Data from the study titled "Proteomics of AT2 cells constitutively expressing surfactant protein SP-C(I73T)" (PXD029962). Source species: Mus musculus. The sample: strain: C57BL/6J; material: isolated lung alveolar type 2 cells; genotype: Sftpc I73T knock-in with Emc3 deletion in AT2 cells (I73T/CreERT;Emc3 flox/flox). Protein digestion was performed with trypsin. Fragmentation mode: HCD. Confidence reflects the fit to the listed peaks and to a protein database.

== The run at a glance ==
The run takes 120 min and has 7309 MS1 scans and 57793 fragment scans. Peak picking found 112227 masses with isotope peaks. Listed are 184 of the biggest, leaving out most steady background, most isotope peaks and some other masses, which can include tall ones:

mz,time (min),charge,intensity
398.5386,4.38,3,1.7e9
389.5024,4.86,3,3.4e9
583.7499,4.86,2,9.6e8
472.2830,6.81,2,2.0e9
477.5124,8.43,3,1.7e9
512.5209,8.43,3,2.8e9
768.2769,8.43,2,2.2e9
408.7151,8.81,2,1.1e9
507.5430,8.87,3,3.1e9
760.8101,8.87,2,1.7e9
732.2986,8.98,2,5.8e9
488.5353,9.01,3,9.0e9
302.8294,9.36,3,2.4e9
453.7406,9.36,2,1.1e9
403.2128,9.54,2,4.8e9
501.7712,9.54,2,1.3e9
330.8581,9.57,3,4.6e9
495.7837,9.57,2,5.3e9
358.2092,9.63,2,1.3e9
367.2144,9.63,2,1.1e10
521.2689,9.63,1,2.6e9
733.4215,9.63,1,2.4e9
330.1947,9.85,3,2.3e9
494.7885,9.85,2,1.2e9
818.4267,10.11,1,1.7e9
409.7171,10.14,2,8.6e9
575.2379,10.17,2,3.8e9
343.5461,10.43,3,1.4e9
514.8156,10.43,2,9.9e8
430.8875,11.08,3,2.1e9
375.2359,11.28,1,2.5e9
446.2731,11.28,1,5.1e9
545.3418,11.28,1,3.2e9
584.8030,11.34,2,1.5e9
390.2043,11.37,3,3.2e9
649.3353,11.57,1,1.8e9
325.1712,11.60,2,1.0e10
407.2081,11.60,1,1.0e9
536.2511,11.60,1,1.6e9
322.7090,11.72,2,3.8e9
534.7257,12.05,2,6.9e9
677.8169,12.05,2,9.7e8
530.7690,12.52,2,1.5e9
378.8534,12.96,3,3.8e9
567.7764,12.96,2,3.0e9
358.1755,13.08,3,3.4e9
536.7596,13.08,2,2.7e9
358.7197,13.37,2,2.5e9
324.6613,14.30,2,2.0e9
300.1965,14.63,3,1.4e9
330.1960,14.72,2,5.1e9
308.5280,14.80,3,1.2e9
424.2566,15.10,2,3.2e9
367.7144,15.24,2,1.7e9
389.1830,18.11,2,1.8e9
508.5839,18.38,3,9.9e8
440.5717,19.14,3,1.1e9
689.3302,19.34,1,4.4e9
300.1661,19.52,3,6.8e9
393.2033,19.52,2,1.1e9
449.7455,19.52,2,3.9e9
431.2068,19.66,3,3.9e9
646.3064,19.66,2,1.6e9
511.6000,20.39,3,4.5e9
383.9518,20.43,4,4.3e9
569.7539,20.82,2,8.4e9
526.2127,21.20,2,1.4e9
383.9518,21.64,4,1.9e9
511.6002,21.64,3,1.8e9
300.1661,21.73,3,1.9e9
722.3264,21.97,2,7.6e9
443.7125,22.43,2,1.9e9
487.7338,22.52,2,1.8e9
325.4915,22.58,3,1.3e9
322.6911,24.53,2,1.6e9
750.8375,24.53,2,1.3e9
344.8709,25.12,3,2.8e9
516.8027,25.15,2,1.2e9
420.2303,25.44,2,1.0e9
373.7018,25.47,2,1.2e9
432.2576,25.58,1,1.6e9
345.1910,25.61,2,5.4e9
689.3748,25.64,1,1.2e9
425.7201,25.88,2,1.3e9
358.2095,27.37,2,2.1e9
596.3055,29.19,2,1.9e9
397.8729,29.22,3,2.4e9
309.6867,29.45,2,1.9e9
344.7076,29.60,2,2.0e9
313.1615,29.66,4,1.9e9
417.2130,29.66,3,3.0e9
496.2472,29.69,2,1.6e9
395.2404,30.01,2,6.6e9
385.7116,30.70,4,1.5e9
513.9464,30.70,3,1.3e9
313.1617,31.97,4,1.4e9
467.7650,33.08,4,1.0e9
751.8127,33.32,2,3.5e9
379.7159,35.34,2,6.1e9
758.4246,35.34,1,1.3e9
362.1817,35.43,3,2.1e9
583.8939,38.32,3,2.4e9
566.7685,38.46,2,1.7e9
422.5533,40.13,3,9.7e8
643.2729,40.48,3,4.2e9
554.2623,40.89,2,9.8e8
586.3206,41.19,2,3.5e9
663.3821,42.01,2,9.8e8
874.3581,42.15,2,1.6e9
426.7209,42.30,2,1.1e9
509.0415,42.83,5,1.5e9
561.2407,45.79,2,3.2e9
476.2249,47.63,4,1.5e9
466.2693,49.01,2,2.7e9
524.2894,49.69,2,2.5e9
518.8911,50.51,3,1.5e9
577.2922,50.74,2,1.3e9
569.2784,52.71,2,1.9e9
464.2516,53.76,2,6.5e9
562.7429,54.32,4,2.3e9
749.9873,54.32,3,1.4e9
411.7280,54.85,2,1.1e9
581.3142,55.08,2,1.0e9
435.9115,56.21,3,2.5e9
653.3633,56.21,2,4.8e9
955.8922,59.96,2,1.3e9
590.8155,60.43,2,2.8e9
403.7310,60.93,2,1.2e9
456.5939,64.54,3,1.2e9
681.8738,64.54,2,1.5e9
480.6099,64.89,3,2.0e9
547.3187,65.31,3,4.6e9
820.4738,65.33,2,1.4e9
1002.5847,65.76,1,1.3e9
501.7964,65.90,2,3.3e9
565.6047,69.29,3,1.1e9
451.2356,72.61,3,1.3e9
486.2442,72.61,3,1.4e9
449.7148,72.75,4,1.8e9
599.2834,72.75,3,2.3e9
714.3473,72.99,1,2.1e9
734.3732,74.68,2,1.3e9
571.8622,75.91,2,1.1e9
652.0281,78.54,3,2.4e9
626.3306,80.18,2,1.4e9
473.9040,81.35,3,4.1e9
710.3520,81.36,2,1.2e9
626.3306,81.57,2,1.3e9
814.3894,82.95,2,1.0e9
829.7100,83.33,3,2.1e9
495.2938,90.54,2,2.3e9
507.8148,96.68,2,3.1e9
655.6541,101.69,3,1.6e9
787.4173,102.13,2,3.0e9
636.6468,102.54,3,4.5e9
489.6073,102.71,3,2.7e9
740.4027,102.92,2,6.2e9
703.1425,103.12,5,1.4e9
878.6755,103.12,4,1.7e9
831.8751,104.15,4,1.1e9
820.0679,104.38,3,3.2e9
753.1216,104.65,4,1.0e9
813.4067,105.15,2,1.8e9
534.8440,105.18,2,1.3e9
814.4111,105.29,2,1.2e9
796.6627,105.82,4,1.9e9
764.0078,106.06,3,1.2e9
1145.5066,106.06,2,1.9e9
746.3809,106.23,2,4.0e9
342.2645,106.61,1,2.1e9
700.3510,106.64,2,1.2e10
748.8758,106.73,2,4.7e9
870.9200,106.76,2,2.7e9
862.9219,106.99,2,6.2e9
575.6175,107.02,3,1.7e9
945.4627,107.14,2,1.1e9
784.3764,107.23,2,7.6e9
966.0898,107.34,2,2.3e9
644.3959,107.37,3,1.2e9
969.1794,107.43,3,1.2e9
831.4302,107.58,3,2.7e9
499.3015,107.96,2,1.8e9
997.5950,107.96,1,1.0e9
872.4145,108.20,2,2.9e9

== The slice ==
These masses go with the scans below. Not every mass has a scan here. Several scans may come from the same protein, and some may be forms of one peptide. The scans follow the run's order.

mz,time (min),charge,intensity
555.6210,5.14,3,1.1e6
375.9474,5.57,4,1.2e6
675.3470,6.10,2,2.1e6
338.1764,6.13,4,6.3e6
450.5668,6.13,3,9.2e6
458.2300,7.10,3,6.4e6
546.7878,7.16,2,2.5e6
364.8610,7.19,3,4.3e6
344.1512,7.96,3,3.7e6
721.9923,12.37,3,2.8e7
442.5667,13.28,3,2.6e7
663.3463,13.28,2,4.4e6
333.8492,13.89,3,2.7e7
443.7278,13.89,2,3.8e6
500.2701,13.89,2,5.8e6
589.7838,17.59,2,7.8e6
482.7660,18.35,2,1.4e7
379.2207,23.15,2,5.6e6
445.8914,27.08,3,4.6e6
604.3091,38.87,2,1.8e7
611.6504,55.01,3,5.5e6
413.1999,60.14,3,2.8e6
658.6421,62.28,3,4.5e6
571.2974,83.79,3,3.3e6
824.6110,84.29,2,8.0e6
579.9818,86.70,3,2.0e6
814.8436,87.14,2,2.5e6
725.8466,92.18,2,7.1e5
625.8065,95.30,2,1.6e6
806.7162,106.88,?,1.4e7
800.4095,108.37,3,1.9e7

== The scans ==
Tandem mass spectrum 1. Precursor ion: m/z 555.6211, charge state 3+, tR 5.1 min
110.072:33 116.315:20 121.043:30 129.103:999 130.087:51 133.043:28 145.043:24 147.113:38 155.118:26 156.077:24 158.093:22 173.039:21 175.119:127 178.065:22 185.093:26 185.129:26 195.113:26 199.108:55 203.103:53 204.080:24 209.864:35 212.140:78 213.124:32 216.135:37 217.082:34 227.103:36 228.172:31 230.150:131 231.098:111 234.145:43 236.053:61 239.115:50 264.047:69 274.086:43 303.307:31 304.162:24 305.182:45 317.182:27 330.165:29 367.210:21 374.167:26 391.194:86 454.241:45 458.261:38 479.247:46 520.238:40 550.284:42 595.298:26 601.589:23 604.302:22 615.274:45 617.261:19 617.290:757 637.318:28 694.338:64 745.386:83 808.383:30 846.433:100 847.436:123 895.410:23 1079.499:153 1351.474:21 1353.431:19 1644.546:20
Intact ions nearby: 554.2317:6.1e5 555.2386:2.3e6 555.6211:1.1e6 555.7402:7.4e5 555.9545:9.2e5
Fragment matches: 147.11 is y1 +K, 234.15 is y2 +S, 305.18 is y3 +A, 479.25 is y5 +SS, 550.28 is y6 +A, 637.32 is y7 +S, 694.34 is y8 +G, 808.38 is y9 +N, 895.41 is y10 +S, 1079.50 is y12 +PS, 604.30 is y13 2+ +K, 230.15 is b2 +KT, 458.26 is b4 +EV, 129.10 is y1-H2O, 130.09 is y1-NH3, 216.14 is y2-H2O, 595.30 is y13-H2O 2+, 212.14 is b2-H2O, 213.12 is b2-NH3, 330.17 is TEV internal
Likeliest peptide: KTEVKPSSNGSASSASK 0.99
Protein: Trimeric intracellular cation channel type B (Tmem38b, Q9DAV9)

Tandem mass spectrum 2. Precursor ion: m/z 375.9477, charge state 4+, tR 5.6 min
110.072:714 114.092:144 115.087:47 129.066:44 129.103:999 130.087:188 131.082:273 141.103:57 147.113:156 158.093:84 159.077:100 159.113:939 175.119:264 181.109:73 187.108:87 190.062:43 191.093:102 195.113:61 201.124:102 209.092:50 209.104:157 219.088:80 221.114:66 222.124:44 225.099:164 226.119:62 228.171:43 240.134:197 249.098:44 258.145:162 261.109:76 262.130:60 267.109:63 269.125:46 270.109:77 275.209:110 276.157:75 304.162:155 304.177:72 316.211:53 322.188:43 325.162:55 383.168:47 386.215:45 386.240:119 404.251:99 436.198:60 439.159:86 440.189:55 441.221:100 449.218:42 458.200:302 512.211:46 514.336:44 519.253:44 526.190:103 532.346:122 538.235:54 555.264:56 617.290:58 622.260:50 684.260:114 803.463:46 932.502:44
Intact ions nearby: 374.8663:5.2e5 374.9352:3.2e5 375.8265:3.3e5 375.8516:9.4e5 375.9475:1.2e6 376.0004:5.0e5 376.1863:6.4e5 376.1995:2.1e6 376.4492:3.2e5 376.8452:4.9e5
Fragment matches: 147.11 is y1 +K, 275.21 is y2 +K, 404.25 is y3 +E, 532.35 is y4 +K, 316.21 is y5 2+ +V, 803.46 is y7 +GD, 932.50 is y8 +E, 187.11 is b2 +SV, 129.10 is y1-H2O, 130.09 is y1-NH3, 386.24 is y3-H2O, 514.34 is y4-H2O, 159.11 is a2, 240.13 is VSA-H2O internal, 258.15 is VSA internal, 383.17 is SASH internal, 439.16 is HEGD internal, 110.07 is immonium H
Likeliest peptide: SVSASHEGDVKEKK 0.99
Protein: Delta(14)-sterol reductase LBR (Lbr, Q3U9G9)

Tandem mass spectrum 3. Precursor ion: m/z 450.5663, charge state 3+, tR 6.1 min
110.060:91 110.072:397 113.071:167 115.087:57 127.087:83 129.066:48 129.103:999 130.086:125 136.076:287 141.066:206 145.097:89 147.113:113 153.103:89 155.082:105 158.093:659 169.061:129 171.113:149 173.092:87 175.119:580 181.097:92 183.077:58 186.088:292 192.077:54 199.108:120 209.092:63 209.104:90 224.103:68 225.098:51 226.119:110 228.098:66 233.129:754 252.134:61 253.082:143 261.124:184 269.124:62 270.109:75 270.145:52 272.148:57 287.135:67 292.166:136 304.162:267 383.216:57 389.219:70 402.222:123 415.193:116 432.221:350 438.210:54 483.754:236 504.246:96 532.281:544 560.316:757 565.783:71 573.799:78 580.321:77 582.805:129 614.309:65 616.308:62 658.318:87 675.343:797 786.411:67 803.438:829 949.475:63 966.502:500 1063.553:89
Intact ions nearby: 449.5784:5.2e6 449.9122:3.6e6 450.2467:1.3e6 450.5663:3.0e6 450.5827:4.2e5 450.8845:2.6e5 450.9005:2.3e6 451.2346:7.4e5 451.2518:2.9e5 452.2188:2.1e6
Fragment matches: 175.12 is y1 +R, 304.16 is y2 +E, 432.22 is y3 +Q, 560.32 is y4 +K, 803.44 is y6 +KD, 402.22 is y6 2+, 966.50 is y7 +Y, 483.75 is y7 2+, 1063.55 is y8 +P, 532.28 is y8 2+, 582.81 is y9 2+ +T, 186.09 is b2 +NA, 287.14 is b3 +T, 675.34 is b6 +PYK, 415.19 is y3-NH3, 272.15 is y4-NH3 2+, 786.41 is y6-NH3, 949.48 is y7-NH3, 573.80 is y9-H2O 2+, 169.06 is b2-NH3, 269.12 is b3-H2O, 270.11 is b3-NH3, 658.32 is b6-NH3, 158.09 is a2, 145.10 is AT-CO internal, 155.08 is AT-H2O internal, 171.11 is TP-CO internal, 173.09 is AT internal, 181.10 is TP-H2O internal, 199.11 is TP internal, 233.13 is PY-CO internal, 252.13 is ATP-H2O internal, 261.12 is PY internal, 270.15 is ATP internal, 292.17 is YK internal, 389.22 is PYK internal, 504.25 is PYKD internal, 136.08 is immonium Y
Likeliest peptide: NATPYKDKQER 0.99
Protein: Delta(14)-sterol reductase LBR (Lbr, Q3U9G9)

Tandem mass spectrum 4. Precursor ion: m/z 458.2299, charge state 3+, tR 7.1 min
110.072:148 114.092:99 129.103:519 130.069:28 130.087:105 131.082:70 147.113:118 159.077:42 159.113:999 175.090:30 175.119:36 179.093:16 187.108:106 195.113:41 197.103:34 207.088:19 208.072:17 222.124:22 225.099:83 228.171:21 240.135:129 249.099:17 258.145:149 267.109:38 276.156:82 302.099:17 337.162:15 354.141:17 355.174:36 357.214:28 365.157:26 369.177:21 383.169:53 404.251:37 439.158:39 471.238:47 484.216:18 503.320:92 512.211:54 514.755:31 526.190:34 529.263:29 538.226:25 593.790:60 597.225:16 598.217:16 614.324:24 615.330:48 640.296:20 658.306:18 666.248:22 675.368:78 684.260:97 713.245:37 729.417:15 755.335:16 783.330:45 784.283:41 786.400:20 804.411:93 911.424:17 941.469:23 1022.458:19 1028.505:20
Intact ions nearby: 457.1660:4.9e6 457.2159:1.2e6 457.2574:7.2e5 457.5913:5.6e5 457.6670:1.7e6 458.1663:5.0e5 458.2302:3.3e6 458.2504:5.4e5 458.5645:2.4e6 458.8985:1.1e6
Relative to scan 2, the neutral mass is about 128.09 Da lighter. The peaks in common include that scan's b2 and y1. Moved by the same mass: scan 2's y3 to 276.16 (y2 here), y4 to 404.25 (y3 here), y7 to 675.37 (y6 here), y8 to 804.41 (y7 here).
Fragment matches: 147.11 is y1 +K, 276.16 is y2 +E, 404.25 is y3 +K, 503.32 is y4 +V, 675.37 is y6 +GD, 804.41 is y7 +E, 941.47 is y8 +H, 471.24 is y8 2+, 1028.51 is y9 +S, 514.76 is y9 2+, 593.79 is y11 2+ +SA, 187.11 is b2 +SV, 755.34 is b8, 129.10 is y1-H2O, 130.09 is y1-NH3, 258.15 is y2-H2O, 130.07 is y2-NH3 2+, 786.40 is y7-H2O, 159.11 is a2, 131.08 is SA-CO internal, 159.08 is SA internal, 197.10 is SH-CO internal, 207.09 is SH-H2O internal, 225.10 is SH internal, 228.17 is VK internal, 249.10 is HE-H2O internal, 267.11 is HE internal, 302.10 is EGD internal, 354.14 is SHE internal, 357.21 is VKE internal, 383.17 is SASH internal, 439.16 is HEGD internal, 110.07 is immonium H
Likeliest peptide: SVSASHEGDVKEK 0.99
Protein: Delta(14)-sterol reductase LBR (Lbr, Q3U9G9)

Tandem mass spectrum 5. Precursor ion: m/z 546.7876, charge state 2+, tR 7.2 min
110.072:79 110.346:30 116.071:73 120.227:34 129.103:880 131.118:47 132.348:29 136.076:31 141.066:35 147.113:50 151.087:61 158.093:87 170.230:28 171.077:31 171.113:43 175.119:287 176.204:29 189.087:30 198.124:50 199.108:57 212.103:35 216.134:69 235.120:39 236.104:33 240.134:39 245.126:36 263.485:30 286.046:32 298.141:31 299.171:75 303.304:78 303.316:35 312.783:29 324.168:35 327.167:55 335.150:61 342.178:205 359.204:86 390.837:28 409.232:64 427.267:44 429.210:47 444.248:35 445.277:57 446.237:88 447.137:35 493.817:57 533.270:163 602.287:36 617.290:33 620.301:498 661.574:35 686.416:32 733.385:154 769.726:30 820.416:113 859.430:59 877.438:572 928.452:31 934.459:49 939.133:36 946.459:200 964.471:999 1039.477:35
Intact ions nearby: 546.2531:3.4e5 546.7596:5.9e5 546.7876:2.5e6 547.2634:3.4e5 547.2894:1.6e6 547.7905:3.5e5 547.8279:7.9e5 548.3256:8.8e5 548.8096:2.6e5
Fragment matches: 175.12 is y1 +R, 359.20 is y3 +PS, 446.24 is y4 +S, 533.27 is y5 +S, 620.30 is y6 +S, 733.39 is y7 +I, 820.42 is y8 +S, 877.44 is y9 +G, 964.47 is y10 +S, 216.13 is b2 +KS, 324.17 is b7 2+, 158.09 is y1-NH3, 245.13 is y2-NH3, 429.21 is y4-NH3, 602.29 is y6-H2O, 859.43 is y9-H2O, 946.46 is y10-H2O, 198.12 is b2-H2O, 199.11 is b2-NH3, 342.18 is b4-H2O
Likeliest peptide: KSGSISSSPSR 0.99
Protein: Delta(14)-sterol reductase LBR (Lbr, Q3U9G9)

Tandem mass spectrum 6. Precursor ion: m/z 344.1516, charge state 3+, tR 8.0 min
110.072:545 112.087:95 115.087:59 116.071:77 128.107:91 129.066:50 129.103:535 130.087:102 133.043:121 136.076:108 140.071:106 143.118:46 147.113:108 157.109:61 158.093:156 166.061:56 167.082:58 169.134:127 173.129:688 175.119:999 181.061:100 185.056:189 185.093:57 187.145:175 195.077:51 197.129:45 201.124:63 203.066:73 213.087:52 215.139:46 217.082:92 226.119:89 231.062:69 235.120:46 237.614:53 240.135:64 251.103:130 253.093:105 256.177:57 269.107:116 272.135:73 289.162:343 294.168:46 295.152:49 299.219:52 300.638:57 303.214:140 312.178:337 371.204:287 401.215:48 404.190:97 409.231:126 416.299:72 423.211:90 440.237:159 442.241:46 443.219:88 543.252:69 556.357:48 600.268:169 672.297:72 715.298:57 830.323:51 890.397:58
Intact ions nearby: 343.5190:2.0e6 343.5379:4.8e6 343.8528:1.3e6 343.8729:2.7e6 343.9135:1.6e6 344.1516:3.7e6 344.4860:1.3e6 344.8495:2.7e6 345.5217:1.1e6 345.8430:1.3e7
Fragment matches: 175.12 is y1 +R, 312.18 is y2 +H, 440.24 is y3 +Q, 600.27 is y4 +C[Carbamidomethyl], 300.64 is y4 2+, 715.30 is y5 +D, 830.32 is y6 +D, 201.12 is b2 +SL, 157.11 is y1-H2O, 158.09 is y1-NH3, 294.17 is y2-H2O, 295.15 is y2-NH3, 423.21 is y3-NH3, 173.13 is a2, 203.07 is DD-CO internal, 231.06 is DD internal, 110.07 is immonium H, 112.09 is immonium R-NH3, 133.04 is immonium C(cam)
Likeliest peptide: SLDDC[Carbamidomethyl]QHR 0.99
Protein: Centrosomal protein of 135 kDa (Cep135, Q6P5D4)

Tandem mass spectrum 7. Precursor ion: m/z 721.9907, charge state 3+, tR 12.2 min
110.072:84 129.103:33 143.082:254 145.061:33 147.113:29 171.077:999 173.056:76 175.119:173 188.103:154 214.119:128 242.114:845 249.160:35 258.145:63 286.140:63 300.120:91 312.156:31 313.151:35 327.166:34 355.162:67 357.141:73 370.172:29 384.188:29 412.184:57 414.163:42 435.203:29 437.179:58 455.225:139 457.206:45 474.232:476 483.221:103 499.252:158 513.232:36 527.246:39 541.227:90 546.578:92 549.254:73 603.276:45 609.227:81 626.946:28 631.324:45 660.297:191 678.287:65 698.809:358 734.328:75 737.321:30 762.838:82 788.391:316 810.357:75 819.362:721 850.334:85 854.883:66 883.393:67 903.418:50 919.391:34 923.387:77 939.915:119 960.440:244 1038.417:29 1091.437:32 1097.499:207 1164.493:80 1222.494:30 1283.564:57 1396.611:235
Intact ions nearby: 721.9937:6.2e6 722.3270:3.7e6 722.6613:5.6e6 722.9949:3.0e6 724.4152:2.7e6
Fragment matches: 175.12 is y1 +R, 474.23 is y4 +P[Oxidation]GE, 603.28 is y5 +E, 660.30 is y6 +G, 788.39 is y7 +K, 903.42 is y8 +D, 960.44 is y9 +G, 1097.50 is y10 +H, 549.25 is y10 2+, 1283.56 is y12 +GE, 1396.61 is y13 +P[Oxidation], 698.81 is y13 2+, 734.33 is y14 2+ +A, 762.84 is y15 2+ +G, 819.36 is y16 2+ +P[Oxidation], 854.88 is y17 2+ +A, 883.39 is y18 2+ +G, 939.92 is y19 2+ +P[Oxidation], 626.95 is y19 3+, 173.06 is b2 +DG, 286.14 is b3 +L, 527.25 is b6 +P[Oxidation]GA, 457.21 is y4-NH3, 810.36 is y16-H2O 2+, 145.06 is a2, 258.15 is a3, 499.25 is a6, 143.08 is P[Oxidation]G-CO internal, 171.08 is P[Oxidation]G internal, 242.11 is P[Oxidation]GA internal, 300.12 is P[Oxidation]GE internal, 313.15 is AP[Oxidation]GA internal, 355.16 is P[Oxidation]GAP[Oxidation] internal, 357.14 is GEP[Oxidation]G internal, 412.18 is P[Oxidation]GAP[Oxidation]G internal, 437.18 is P[Oxidation]GEH internal, 483.22 is P[Oxidation]GAP[Oxidation]GA internal, 541.23 is P[Oxidation]GAP[Oxidation]GE internal, 609.23 is P[Oxidation]GEHGD internal, 110.07 is immonium H
Likeliest peptide: DGLP[Oxidation]GAP[Oxidation]GAP[Oxidation]GEHGDKGEP[Oxidation]GER 0.75; else anything else 0.25
Protein: Pulmonary surfactant-associated protein A (Sftpa1, P35242), if the peptide is right

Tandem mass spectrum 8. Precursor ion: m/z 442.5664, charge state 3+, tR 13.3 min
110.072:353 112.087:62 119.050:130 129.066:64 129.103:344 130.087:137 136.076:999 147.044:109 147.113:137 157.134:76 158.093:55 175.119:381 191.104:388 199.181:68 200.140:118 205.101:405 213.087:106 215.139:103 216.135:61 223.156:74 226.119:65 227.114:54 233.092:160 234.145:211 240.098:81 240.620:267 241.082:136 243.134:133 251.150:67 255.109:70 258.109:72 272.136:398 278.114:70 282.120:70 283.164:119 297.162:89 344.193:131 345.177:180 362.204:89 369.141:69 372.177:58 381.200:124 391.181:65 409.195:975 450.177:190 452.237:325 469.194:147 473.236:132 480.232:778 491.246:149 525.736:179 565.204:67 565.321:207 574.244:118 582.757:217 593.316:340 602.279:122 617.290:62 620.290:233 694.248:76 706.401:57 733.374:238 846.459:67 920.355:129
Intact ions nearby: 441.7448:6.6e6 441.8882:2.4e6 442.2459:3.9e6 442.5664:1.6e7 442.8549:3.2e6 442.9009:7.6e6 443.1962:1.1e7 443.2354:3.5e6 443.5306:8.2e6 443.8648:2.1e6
Fragment matches: 147.11 is y1 +K, 234.15 is y2 +S, 362.20 is y3 +Q, 491.25 is y4 +E, 620.29 is y5 +E, 733.37 is y6 +L, 846.46 is y7 +L, 272.14 is b2 +RD, 409.20 is b3 +H, 205.10 is b3 2+, 480.23 is b4 +A, 240.62 is b4 2+, 593.32 is b5 +L, 297.16 is b5 2+, 706.40 is b6 +L, 129.10 is y1-H2O, 130.09 is y1-NH3, 216.14 is y2-H2O, 344.19 is y3-H2O, 345.18 is y3-NH3, 473.24 is y4-H2O, 602.28 is y5-H2O, 255.11 is b2-NH3, 391.18 is b3-H2O, 381.20 is a3, 452.24 is a4, 565.32 is a5, 215.14 is LE-CO internal, 240.10 is EQ-H2O internal, 243.13 is LE internal, 258.11 is EQ internal, 372.18 is LEE internal, 110.07 is immonium H, 112.09 is immonium R-NH3
Likeliest peptide: RDHALLEEQSK 0.99
Protein: Alpha-actinin-4 (Actn4, P57780)

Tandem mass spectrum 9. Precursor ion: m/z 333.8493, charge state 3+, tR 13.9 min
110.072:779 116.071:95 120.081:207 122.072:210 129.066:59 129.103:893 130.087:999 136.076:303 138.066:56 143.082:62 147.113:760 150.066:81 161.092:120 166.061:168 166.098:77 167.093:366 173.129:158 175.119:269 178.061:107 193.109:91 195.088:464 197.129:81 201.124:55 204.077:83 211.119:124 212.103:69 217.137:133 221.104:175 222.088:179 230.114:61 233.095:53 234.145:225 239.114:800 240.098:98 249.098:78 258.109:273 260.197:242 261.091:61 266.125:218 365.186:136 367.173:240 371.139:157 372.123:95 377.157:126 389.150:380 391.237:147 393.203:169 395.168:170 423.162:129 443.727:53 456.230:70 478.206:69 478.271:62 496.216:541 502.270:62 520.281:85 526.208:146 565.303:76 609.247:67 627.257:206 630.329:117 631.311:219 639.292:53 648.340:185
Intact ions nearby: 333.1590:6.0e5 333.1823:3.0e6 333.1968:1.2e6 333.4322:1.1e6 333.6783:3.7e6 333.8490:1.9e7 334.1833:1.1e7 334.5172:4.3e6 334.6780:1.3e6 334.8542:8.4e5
Fragment matches: 147.11 is y1 +K, 260.20 is y2 +I, 391.24 is y3 +M, 520.28 is y4 +E, 648.34 is y5 +Q, 393.20 is y6 2+ +H, 443.73 is y7 2+ +T, 129.10 is y1-H2O, 130.09 is y1-NH3, 502.27 is y4-H2O, 630.33 is y5-H2O, 631.31 is y5-NH3, 197.13 is b2-H2O, 367.17 is THQ internal, 371.14 is QEM-H2O internal, 377.16 is HQE-H2O internal, 389.15 is QEM internal, 395.17 is HQE internal, 496.22 is THQE internal, 526.21 is HQEM internal, 110.07 is immonium H
Likeliest peptide: ITHQEMIK 0.99
Protein: Methylthioribulose-1-phosphate dehydratase (Apip, Q9WVQ5)

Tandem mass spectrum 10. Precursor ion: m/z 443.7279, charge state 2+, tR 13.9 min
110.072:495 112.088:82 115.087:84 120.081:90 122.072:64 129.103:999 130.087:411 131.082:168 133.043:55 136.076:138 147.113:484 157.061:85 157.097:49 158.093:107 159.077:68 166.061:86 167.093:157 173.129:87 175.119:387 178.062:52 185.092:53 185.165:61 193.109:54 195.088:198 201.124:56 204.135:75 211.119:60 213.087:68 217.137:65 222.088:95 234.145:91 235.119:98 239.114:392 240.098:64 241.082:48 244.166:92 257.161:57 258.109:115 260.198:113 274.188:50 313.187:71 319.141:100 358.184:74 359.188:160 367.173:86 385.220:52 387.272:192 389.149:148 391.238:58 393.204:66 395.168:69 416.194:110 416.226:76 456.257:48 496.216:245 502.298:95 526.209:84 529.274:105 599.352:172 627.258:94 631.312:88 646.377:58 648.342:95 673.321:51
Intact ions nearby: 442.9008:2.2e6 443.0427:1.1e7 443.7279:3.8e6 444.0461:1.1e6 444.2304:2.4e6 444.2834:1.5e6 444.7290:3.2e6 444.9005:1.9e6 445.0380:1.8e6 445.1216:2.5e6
Relative to scan 9, this peptide measures about 113.08 Da lighter. The two peak together, so the shorter may have broken off the longer in the ion source. Shared peaks include scan 9's y1, y2, y3, y5 and y6 2+.
Fragment matches: 147.11 is y1 +K, 260.20 is y2 +I, 391.24 is y3 +M, 648.34 is y5 +QE, 393.20 is y6 2+ +H, 239.11 is b2 +TH, 367.17 is b3 +Q, 496.22 is b4 +E, 627.26 is b5 +M, 129.10 is y1-H2O, 130.09 is y1-NH3, 631.31 is y5-NH3, 240.10 is b4-NH3 2+, 211.12 is a2, 389.15 is QEM internal, 395.17 is HQE internal, 526.21 is HQEM internal, 110.07 is immonium H
Likeliest peptide: THQEMIK 0.99
Protein: Methylthioribulose-1-phosphate dehydratase (Apip, Q9WVQ5)

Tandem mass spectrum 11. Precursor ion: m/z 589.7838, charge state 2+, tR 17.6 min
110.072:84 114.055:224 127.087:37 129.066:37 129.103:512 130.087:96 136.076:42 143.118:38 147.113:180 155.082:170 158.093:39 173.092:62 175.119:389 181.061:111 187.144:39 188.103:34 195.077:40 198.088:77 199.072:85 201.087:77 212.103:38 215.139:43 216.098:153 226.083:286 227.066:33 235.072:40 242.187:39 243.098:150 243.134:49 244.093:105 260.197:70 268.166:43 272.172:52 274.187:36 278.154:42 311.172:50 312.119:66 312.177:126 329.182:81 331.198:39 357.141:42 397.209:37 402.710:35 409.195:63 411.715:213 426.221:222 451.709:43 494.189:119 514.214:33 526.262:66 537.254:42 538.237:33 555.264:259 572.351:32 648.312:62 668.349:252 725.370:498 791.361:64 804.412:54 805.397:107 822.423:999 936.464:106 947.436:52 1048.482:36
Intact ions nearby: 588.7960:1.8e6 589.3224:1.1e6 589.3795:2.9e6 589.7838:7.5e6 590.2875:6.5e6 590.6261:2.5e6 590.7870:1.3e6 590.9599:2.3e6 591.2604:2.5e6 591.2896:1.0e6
Fragment matches: 175.12 is y1 +R, 312.18 is y2 +H, 426.22 is y3 +N, 555.26 is y4 +E, 668.35 is y5 +L, 725.37 is y6 +G, 822.42 is y7 +P, 411.72 is y7 2+, 936.46 is y8 +N, 114.06 is b1 +[Acetyl]-A, 243.10 is b2 +E, 357.14 is b3 +N, 158.09 is y1-NH3, 409.20 is y3-NH3, 537.25 is y4-H2O, 538.24 is y4-NH3, 804.41 is y7-H2O, 805.40 is y7-NH3, 402.71 is y7-H2O 2+, 1048.48 is y9-NH3, 494.19 is b5-NH3, 127.09 is PG-CO internal, 155.08 is PG internal, 212.10 is NP internal, 215.14 is LE-CO internal, 216.10 is EN-CO internal, 226.08 is EN-H2O internal, 243.13 is LE internal, 244.09 is EN internal, 268.17 is PGL internal, 397.21 is PGLE internal, 648.31 is PGLENH internal, 110.07 is immonium H
Likeliest peptide: [Acetyl]-AENPGLENHR 0.99
Protein: Importin subunit alpha-4 (Kpna3, O35344)

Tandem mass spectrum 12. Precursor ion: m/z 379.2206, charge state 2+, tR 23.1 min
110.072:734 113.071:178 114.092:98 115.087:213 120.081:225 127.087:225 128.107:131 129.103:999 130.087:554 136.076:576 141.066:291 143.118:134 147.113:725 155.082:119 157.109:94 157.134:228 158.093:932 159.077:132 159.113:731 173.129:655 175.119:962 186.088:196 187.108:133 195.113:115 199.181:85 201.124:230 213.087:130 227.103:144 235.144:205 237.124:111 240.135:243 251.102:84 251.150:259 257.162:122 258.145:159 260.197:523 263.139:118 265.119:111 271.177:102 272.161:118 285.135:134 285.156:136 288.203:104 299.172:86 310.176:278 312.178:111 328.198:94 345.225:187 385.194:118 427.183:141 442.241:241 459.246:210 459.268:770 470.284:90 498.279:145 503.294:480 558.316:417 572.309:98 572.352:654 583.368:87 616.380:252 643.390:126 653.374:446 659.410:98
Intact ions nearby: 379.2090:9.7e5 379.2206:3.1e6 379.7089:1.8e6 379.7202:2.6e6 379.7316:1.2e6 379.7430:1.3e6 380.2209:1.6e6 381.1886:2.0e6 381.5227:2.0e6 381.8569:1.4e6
Fragment matches: 175.12 is y1 +R, 288.20 is y2 +I, 345.23 is y3 +G, 459.27 is y4 +N, 572.35 is y5 +L, 643.39 is y6 +A, 186.09 is b2 +NA, 299.17 is b3 +L, 157.11 is y1-H2O, 328.20 is y3-NH3, 442.24 is y4-NH3, 158.09 is a2, 271.18 is a3, 285.16 is LNG internal
Likeliest peptide: NALNGIR 0.99
Protein: RNA-binding protein with multiple splicing (Rbpms, Q9WVB0) (or a close relative)

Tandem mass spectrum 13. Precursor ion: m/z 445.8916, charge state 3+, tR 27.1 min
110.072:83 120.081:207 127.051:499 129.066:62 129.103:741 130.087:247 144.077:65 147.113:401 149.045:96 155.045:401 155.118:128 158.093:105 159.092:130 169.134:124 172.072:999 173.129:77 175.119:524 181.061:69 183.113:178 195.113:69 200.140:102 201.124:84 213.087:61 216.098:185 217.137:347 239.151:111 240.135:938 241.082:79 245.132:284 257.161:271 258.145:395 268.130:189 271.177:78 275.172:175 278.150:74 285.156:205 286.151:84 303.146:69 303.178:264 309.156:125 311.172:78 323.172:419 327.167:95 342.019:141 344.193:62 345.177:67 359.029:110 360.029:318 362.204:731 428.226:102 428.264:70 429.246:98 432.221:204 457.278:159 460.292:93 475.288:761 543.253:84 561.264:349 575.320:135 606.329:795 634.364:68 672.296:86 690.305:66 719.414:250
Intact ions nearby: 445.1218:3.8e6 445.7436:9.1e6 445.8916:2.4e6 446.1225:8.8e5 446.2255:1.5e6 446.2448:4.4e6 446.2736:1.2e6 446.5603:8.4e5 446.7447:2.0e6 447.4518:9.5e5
Fragment matches: 175.12 is y1 +R, 303.18 is y2 +Q, 432.22 is y3 +E, 561.26 is y4 +E, 690.31 is y5 +E, 460.29 is b4, 575.32 is b5 +D, 158.09 is y1-NH3, 286.15 is y2-NH3, 543.25 is y4-H2O, 672.30 is y5-H2O, 120.08 is immonium F
Likeliest peptide: KLFADAEEEQR 0.99
Protein: Vesicle-fusing ATPase (Nsf, P46460)
Likely also present: GNIMLSQK, 2+, precursor 445.74. Ions: 147.11 is y1, 172.07 is b2, 275.17 is y2, 285.16 is b3, 362.20 is y3, 475.29 is y4, 606.33 is y5, 719.41 is y6

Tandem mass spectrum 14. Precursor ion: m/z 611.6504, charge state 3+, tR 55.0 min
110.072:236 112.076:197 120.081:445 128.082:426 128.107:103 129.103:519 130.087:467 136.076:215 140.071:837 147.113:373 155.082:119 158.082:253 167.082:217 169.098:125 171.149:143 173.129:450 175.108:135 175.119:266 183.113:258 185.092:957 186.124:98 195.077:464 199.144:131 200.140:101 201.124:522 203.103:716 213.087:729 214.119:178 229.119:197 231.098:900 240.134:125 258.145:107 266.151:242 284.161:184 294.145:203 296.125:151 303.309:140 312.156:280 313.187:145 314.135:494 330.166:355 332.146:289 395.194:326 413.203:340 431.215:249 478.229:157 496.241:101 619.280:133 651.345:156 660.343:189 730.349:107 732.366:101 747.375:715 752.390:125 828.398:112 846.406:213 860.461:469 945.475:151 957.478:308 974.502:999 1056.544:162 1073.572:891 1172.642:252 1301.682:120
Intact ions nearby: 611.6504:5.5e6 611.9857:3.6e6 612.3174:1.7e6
Fragment matches: 147.11 is y1 +K, 660.34 is y5, 747.38 is y6 +S, 860.46 is y7 +L, 974.50 is y8 +N, 1073.57 is y9 +V, 1172.64 is y10 +V, 1301.68 is y11 +E, 651.35 is y11 2+, 752.39 is y13 2+ +TT, 231.10 is b2 +ET, 330.17 is b3 +V, 431.22 is b4 +T, 129.10 is y1-H2O, 130.09 is y1-NH3, 258.15 is y2-H2O, 730.35 is y6-NH3, 957.48 is y8-NH3, 1056.54 is y9-NH3, 213.09 is b2-H2O, 312.16 is b3-H2O, 413.20 is b4-H2O, 203.10 is a2, 171.15 is VV-CO internal, 173.13 is TV-CO internal, 183.11 is TV-H2O internal, 186.12 is VN-CO internal, 199.14 is VV internal, 201.12 is TV internal, 214.12 is VN internal, 229.12 is EV internal, 313.19 is VVN internal, 314.14 is TTE-H2O internal, 332.15 is TTE internal
Likeliest peptide: ETVTTEVVNLSNRNEK 0.99
Protein: Centrosomal protein of 135 kDa (Cep135, Q6P5D4)

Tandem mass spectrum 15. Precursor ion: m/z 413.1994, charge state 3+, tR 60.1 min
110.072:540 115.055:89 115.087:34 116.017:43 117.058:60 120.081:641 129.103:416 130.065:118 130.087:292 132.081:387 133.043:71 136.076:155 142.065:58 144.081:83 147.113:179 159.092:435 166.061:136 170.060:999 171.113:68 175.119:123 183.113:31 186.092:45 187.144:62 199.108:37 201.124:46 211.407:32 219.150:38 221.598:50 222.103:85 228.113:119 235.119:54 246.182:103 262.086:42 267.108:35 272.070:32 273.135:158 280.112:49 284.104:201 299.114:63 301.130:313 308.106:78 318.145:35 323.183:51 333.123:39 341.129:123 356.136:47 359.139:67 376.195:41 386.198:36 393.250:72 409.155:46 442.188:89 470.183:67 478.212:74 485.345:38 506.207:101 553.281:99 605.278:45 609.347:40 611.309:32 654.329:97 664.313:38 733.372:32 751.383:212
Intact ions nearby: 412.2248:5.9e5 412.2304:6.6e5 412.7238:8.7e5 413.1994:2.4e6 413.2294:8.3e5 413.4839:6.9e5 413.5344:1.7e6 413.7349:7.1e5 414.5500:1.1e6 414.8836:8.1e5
Fragment matches: 147.11 is y1 +K, 246.18 is y2 +V, 393.25 is y3 +F, 553.28 is y4 +C[Carbamidomethyl], 654.33 is y5 +T, 751.38 is y6 +P, 376.20 is y6 2+, 129.10 is y1-H2O, 130.09 is y1-NH3, 733.37 is y6-H2O, 341.13 is PTC[Carbamidomethyl]-H2O internal, 359.14 is PTC[Carbamidomethyl] internal, 409.16 is TC[Carbamidomethyl]F internal, 506.21 is PTC[Carbamidomethyl]F internal, 605.28 is PTC[Carbamidomethyl]FV internal, 110.07 is immonium H, 120.08 is immonium F, 133.04 is immonium C(cam), 136.08 is immonium Y, 159.09 is immonium W
Likeliest peptide: WYHPTC[Carbamidomethyl]FVK 0.99
Protein: Poly [ADP-ribose] polymerase 1 (Parp1, P11103)

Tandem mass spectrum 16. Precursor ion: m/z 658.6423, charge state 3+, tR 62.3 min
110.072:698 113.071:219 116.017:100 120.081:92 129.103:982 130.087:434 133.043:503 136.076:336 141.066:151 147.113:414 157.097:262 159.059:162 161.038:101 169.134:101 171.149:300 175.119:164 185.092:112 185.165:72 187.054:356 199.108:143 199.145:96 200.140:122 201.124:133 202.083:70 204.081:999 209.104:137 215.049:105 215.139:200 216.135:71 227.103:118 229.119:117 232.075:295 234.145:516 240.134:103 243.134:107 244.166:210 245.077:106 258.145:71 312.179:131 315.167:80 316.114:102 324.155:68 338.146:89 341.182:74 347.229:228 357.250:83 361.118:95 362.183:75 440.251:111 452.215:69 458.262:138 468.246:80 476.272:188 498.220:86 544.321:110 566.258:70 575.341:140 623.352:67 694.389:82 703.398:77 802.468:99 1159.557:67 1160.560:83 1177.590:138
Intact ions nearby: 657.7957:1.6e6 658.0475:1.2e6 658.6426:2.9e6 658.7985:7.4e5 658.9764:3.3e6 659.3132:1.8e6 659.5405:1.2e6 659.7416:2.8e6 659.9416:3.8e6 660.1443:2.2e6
Fragment matches: 147.11 is y1 +K, 234.15 is y2 +S, 347.23 is y3 +L, 476.27 is y4 +E, 575.34 is y5 +V, 802.47 is y7 +NL, 1177.59 is y10 +C[Carbamidomethyl]QS, 232.08 is b2 +C[Carbamidomethyl]A, 361.12 is b3 +E, 129.10 is y1-H2O, 130.09 is y1-NH3, 216.14 is y2-H2O, 458.26 is y4-H2O, 1160.56 is y10-NH3, 133.04 is a1, 204.08 is a2, 201.12 is LS internal, 202.08 is SN internal, 209.10 is AH internal, 215.14 is EL-CO internal, 229.12 is DL internal, 243.13 is EL internal, 245.08 is ED internal, 315.17 is SNL internal, 316.11 is AED internal, 110.07 is immonium H
Likeliest peptide: C[Carbamidomethyl]AEDLAHC[Carbamidomethyl]QSNLVELSK 0.99
Protein: Oxysterol-binding protein-related protein 6 (Osbpl6, Q8BXR9)

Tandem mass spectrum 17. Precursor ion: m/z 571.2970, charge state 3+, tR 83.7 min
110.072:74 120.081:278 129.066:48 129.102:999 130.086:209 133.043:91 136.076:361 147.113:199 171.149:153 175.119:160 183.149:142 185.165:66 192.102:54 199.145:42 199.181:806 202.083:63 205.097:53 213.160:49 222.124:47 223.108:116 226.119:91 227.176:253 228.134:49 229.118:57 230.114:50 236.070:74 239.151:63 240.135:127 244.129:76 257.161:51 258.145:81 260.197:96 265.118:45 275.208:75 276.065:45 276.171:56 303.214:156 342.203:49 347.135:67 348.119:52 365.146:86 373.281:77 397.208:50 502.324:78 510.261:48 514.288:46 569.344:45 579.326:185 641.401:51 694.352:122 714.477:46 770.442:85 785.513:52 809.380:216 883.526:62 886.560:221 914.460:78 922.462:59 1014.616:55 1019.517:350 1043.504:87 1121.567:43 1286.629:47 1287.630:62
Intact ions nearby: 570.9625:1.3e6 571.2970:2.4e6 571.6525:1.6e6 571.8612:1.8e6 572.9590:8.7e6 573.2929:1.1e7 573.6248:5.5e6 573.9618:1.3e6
Fragment matches: no assignments
Likeliest peptide: unknown

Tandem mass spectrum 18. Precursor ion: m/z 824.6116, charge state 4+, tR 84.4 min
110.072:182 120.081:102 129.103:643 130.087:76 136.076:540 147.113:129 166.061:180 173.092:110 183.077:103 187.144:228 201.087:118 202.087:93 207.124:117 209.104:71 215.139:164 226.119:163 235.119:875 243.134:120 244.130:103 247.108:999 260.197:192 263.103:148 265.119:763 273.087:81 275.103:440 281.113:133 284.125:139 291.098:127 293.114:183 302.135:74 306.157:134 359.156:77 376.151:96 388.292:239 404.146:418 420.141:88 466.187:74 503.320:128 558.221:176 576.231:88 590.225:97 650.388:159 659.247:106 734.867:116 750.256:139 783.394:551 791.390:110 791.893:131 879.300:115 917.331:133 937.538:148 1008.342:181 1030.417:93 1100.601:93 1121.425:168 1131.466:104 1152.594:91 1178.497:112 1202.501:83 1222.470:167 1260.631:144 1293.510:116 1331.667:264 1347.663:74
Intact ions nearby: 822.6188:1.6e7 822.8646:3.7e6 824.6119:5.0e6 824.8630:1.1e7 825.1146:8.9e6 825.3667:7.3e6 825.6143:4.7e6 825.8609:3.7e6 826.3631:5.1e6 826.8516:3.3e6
Fragment matches: no assignments
Likeliest peptide: no reliable match

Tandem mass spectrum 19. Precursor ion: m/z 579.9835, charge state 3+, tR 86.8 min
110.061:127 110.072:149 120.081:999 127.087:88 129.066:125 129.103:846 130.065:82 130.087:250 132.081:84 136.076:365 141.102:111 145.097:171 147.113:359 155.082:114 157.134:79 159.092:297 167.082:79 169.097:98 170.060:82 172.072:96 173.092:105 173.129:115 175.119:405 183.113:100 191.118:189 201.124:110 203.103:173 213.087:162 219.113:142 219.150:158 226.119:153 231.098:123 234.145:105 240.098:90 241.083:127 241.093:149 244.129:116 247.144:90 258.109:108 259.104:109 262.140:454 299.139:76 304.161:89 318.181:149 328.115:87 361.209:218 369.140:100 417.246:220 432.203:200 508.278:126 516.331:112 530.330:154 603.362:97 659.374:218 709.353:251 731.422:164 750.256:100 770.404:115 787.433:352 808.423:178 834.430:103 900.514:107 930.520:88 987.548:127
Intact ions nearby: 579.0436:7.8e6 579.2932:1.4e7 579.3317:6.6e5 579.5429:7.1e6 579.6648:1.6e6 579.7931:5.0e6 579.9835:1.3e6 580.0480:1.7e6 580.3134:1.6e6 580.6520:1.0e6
Fragment matches: 175.12 is y1 +R, 304.16 is y2 +E, 417.25 is y3 +L, 709.35 is y5 +YE, 808.42 is y6 +V, 516.33 is b4, 603.36 is b5 +S, 731.42 is b6 +Q, 930.52 is b8 +AQ, 120.08 is immonium F, 136.08 is immonium Y
Likeliest peptide: RVLFSQAQVYELER 0.99
Protein: Homeobox protein Nkx-2.1 (Nkx2-1, P50220) (or a close relative)

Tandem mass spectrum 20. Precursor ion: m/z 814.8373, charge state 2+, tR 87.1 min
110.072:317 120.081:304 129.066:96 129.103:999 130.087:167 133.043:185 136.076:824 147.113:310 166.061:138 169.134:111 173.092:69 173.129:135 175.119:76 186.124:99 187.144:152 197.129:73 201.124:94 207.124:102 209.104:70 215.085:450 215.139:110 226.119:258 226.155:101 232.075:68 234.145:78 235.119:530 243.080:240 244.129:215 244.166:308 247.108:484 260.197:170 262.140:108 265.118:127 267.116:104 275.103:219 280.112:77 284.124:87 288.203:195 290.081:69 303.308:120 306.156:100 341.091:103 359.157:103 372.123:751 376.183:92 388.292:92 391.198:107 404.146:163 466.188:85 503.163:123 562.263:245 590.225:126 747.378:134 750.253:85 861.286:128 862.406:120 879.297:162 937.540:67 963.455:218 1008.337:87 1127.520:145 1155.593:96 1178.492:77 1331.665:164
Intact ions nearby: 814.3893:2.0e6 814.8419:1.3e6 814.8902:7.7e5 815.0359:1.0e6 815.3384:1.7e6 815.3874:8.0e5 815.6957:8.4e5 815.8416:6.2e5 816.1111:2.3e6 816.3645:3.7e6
Fragment matches: 147.11 is y1 +K, 262.14 is y2 +D, 376.18 is y3 +N, 562.26 is y4 +W, 747.38 is y6 +GK, 862.41 is y7 +D, 963.46 is y8 +T, 243.08 is b2 +C[Pyro-carbamidomethyl]V, 372.12 is b3 +E, 503.16 is b4 +M, 129.10 is y1-H2O, 130.09 is y1-NH3, 244.13 is y2-H2O, 359.16 is y3-NH3, 215.09 is a2, 136.08 is immonium Y
Likeliest peptide: C[Pyro-carbamidomethyl]VEMYTDGKWNDK 0.40; else anything else 0.60
Protein: Pulmonary surfactant-associated protein A (Sftpa1, P35242), if the peptide is right

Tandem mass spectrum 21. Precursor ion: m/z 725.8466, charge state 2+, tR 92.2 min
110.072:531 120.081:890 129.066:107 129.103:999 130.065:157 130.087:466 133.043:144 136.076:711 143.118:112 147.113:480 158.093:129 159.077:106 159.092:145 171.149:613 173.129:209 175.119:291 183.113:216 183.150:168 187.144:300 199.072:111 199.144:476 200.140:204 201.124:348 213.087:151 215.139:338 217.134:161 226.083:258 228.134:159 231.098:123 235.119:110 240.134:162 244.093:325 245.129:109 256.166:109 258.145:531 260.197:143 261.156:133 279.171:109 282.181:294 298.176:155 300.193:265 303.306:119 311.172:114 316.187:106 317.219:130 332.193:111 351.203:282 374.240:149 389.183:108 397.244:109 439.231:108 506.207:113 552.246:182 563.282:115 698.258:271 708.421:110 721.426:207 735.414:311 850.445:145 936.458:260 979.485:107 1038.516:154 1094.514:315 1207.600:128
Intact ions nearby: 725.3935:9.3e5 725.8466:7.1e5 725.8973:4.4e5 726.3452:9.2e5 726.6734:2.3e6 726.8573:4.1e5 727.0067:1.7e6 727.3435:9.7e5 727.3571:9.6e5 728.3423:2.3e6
Fragment matches: 147.11 is y1 +K, 260.20 is y2 +L, 317.22 is y3 +G, 735.41 is y6 +FRD, 850.45 is y7 +D, 979.49 is y8 +E, 1094.51 is y9 +D, 1207.60 is y10 +I, 244.09 is b2 +EN, 129.10 is y1-H2O, 130.09 is y1-NH3, 300.19 is y3-NH3, 226.08 is b2-H2O, 698.26 is b6-H2O, 120.08 is immonium F
Likeliest peptide: ENIDEDFRDGLK 0.99
Protein: Alpha-actinin-4 (Actn4, P57780)

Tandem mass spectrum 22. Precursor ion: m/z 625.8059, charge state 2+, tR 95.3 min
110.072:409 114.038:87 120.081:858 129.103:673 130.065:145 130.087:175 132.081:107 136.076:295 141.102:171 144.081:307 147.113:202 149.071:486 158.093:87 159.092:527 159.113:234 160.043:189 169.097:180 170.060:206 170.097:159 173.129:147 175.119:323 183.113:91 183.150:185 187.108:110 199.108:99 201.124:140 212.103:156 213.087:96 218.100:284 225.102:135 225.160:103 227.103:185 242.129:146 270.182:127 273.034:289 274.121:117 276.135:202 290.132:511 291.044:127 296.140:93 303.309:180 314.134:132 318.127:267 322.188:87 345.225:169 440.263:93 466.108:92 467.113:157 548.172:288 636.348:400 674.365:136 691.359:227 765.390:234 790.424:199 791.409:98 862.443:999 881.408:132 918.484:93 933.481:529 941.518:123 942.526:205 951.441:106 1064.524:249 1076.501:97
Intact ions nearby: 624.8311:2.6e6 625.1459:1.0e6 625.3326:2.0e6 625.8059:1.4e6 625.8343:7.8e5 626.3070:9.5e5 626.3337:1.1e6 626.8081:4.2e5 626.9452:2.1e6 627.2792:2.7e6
Fragment matches: 175.12 is y1 +R, 322.19 is y2 +F, 636.35 is y5 +SIN, 765.39 is y6 +E, 862.44 is y7 +P, 933.48 is y8 +A, 1064.52 is y9 +M, 318.13 is b2 +WM, 158.09 is y1-NH3, 290.13 is a2, 314.13 is PES internal, 120.08 is immonium F, 159.09 is immonium W
Likeliest peptide: WMAPESINFR 0.99
Protein: Focal adhesion kinase 1 (Ptk2, P34152)

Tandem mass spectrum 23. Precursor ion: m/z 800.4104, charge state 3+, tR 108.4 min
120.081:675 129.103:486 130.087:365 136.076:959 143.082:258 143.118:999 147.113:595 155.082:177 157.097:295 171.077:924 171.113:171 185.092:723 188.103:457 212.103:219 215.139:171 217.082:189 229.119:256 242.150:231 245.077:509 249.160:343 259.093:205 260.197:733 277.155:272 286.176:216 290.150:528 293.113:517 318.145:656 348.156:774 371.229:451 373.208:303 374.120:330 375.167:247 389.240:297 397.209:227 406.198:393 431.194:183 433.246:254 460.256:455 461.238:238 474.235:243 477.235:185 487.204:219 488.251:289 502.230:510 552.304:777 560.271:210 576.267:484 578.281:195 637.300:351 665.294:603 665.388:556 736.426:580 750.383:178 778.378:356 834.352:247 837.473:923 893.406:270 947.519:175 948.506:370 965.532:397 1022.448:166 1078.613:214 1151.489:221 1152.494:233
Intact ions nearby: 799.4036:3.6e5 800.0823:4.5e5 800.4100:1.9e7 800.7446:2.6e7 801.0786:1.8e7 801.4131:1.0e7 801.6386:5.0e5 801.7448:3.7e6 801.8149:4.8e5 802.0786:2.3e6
Fragment matches: 147.11 is y1 +K, 260.20 is y2 +I, 389.24 is y3 +E, 552.30 is y4 +Y, 665.39 is y5 +L, 736.43 is y6 +A, 837.47 is y7 +T, 965.53 is y8 +Q, 1078.61 is y9 +L, 171.11 is b2 +GL, 488.25 is b5 +P[Oxidation]GF, 129.10 is y1-H2O, 130.09 is y1-NH3, 371.23 is y3-H2O, 947.52 is y8-H2O, 948.51 is y8-NH3, 143.12 is a2, 460.26 is a5, 286.18 is TAL internal, 318.15 is P[Oxidation]GF internal, 348.16 is P[Oxidation]AY internal, 374.12 is DEE internal, 406.20 is LYE internal, 431.19 is P[Oxidation]GFP[Oxidation] internal, 461.24 is P[Oxidation]AYL internal, 477.24 is ALYE internal, 487.20 is LDEE internal, 502.23 is P[Oxidation]GFP[Oxidation]A internal, 576.27 is P[Oxidation]AYLD internal, 665.29 is P[Oxidation]GFP[Oxidation]AY internal, 120.08 is immonium F, 136.08 is immonium Y
Likeliest peptide: GLP[Oxidation]GFP[Oxidation]AYLDEELQTALYEIK 0.70; else anything else 0.30
Protein: a variant or close relative of Pulmonary surfactant-associated protein A (Sftpa1, P35242), if the peptide is right

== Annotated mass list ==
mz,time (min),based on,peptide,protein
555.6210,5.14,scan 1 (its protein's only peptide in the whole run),KTEVKPSSNGSASSASK,Tmem38b (rests on one peptide)
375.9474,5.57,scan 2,SVSASHEGDVKEKK,Lbr
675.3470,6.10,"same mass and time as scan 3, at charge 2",NATPYKDKQER,Lbr
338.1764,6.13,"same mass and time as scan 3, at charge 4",NATPYKDKQER,Lbr
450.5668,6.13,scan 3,NATPYKDKQER,Lbr
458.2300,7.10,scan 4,SVSASHEGDVKEK,Lbr
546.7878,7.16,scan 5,KSGSISSSPSR,Lbr
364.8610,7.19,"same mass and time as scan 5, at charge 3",KSGSISSSPSR,Lbr
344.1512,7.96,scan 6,SLDDC[Carbamidomethyl]QHR,Cep135
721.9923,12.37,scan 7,DGLP[Oxidation]GAP[Oxidation]GAP[Oxidation]GEHGDKGEP[Oxidation]GER (uncertain),"Sftpa1, if the peptide is right"
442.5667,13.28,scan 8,RDHALLEEQSK,Actn4
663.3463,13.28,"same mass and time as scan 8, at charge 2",RDHALLEEQSK,Actn4
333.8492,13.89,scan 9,ITHQEMIK,Apip
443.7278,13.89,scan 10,THQEMIK,Apip
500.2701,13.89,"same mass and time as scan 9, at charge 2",ITHQEMIK,Apip
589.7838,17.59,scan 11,[Acetyl]-AENPGLENHR,Kpna3
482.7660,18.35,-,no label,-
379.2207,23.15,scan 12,NALNGIR,Rbpms (or a close relative)
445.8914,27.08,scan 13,KLFADAEEEQR,Nsf
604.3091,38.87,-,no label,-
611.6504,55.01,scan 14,ETVTTEVVNLSNRNEK,Cep135
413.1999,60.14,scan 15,WYHPTC[Carbamidomethyl]FVK,Parp1
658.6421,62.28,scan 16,C[Carbamidomethyl]AEDLAHC[Carbamidomethyl]QSNLVELSK,Osbpl6
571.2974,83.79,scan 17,no label,-
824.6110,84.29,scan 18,no label,-
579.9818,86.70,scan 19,RVLFSQAQVYELER,Nkx2-1 (or a close relative)
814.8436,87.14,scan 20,C[Pyro-carbamidomethyl]VEMYTDGKWNDK (only a guess),"Sftpa1, if the peptide is right"
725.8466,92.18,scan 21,ENIDEDFRDGLK,Actn4
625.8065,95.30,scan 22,WMAPESINFR,Ptk2
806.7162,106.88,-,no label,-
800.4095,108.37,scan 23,GLP[Oxidation]GFP[Oxidation]AYLDEELQTALYEIK (uncertain),"a variant or close relative of Sftpa1, if the peptide is right"

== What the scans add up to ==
- Scans 2, 3, 4 and 5: 4 peptides of Delta(14)-sterol reductase LBR (Lbr, Q3U9G9). These scans cover residues 64-74, 101-114 and 152-162 of its 626 residues.
- Scans 6 and 14: 2 peptides of Centrosomal protein of 135 kDa (Cep135, Q6P5D4). These scans cover residues 299-314 and 679-686 of its 1140 residues.
- Scans 8 and 21: 2 peptides of Alpha-actinin-4 (Actn4, P57780). These scans cover residues 73-84 and 634-644 of its 912 residues.
- Scans 9 and 10: 2 peptides of Methylthioribulose-1-phosphate dehydratase (Apip, Q9WVQ5). These scans cover residues 134-141 of its 241 residues.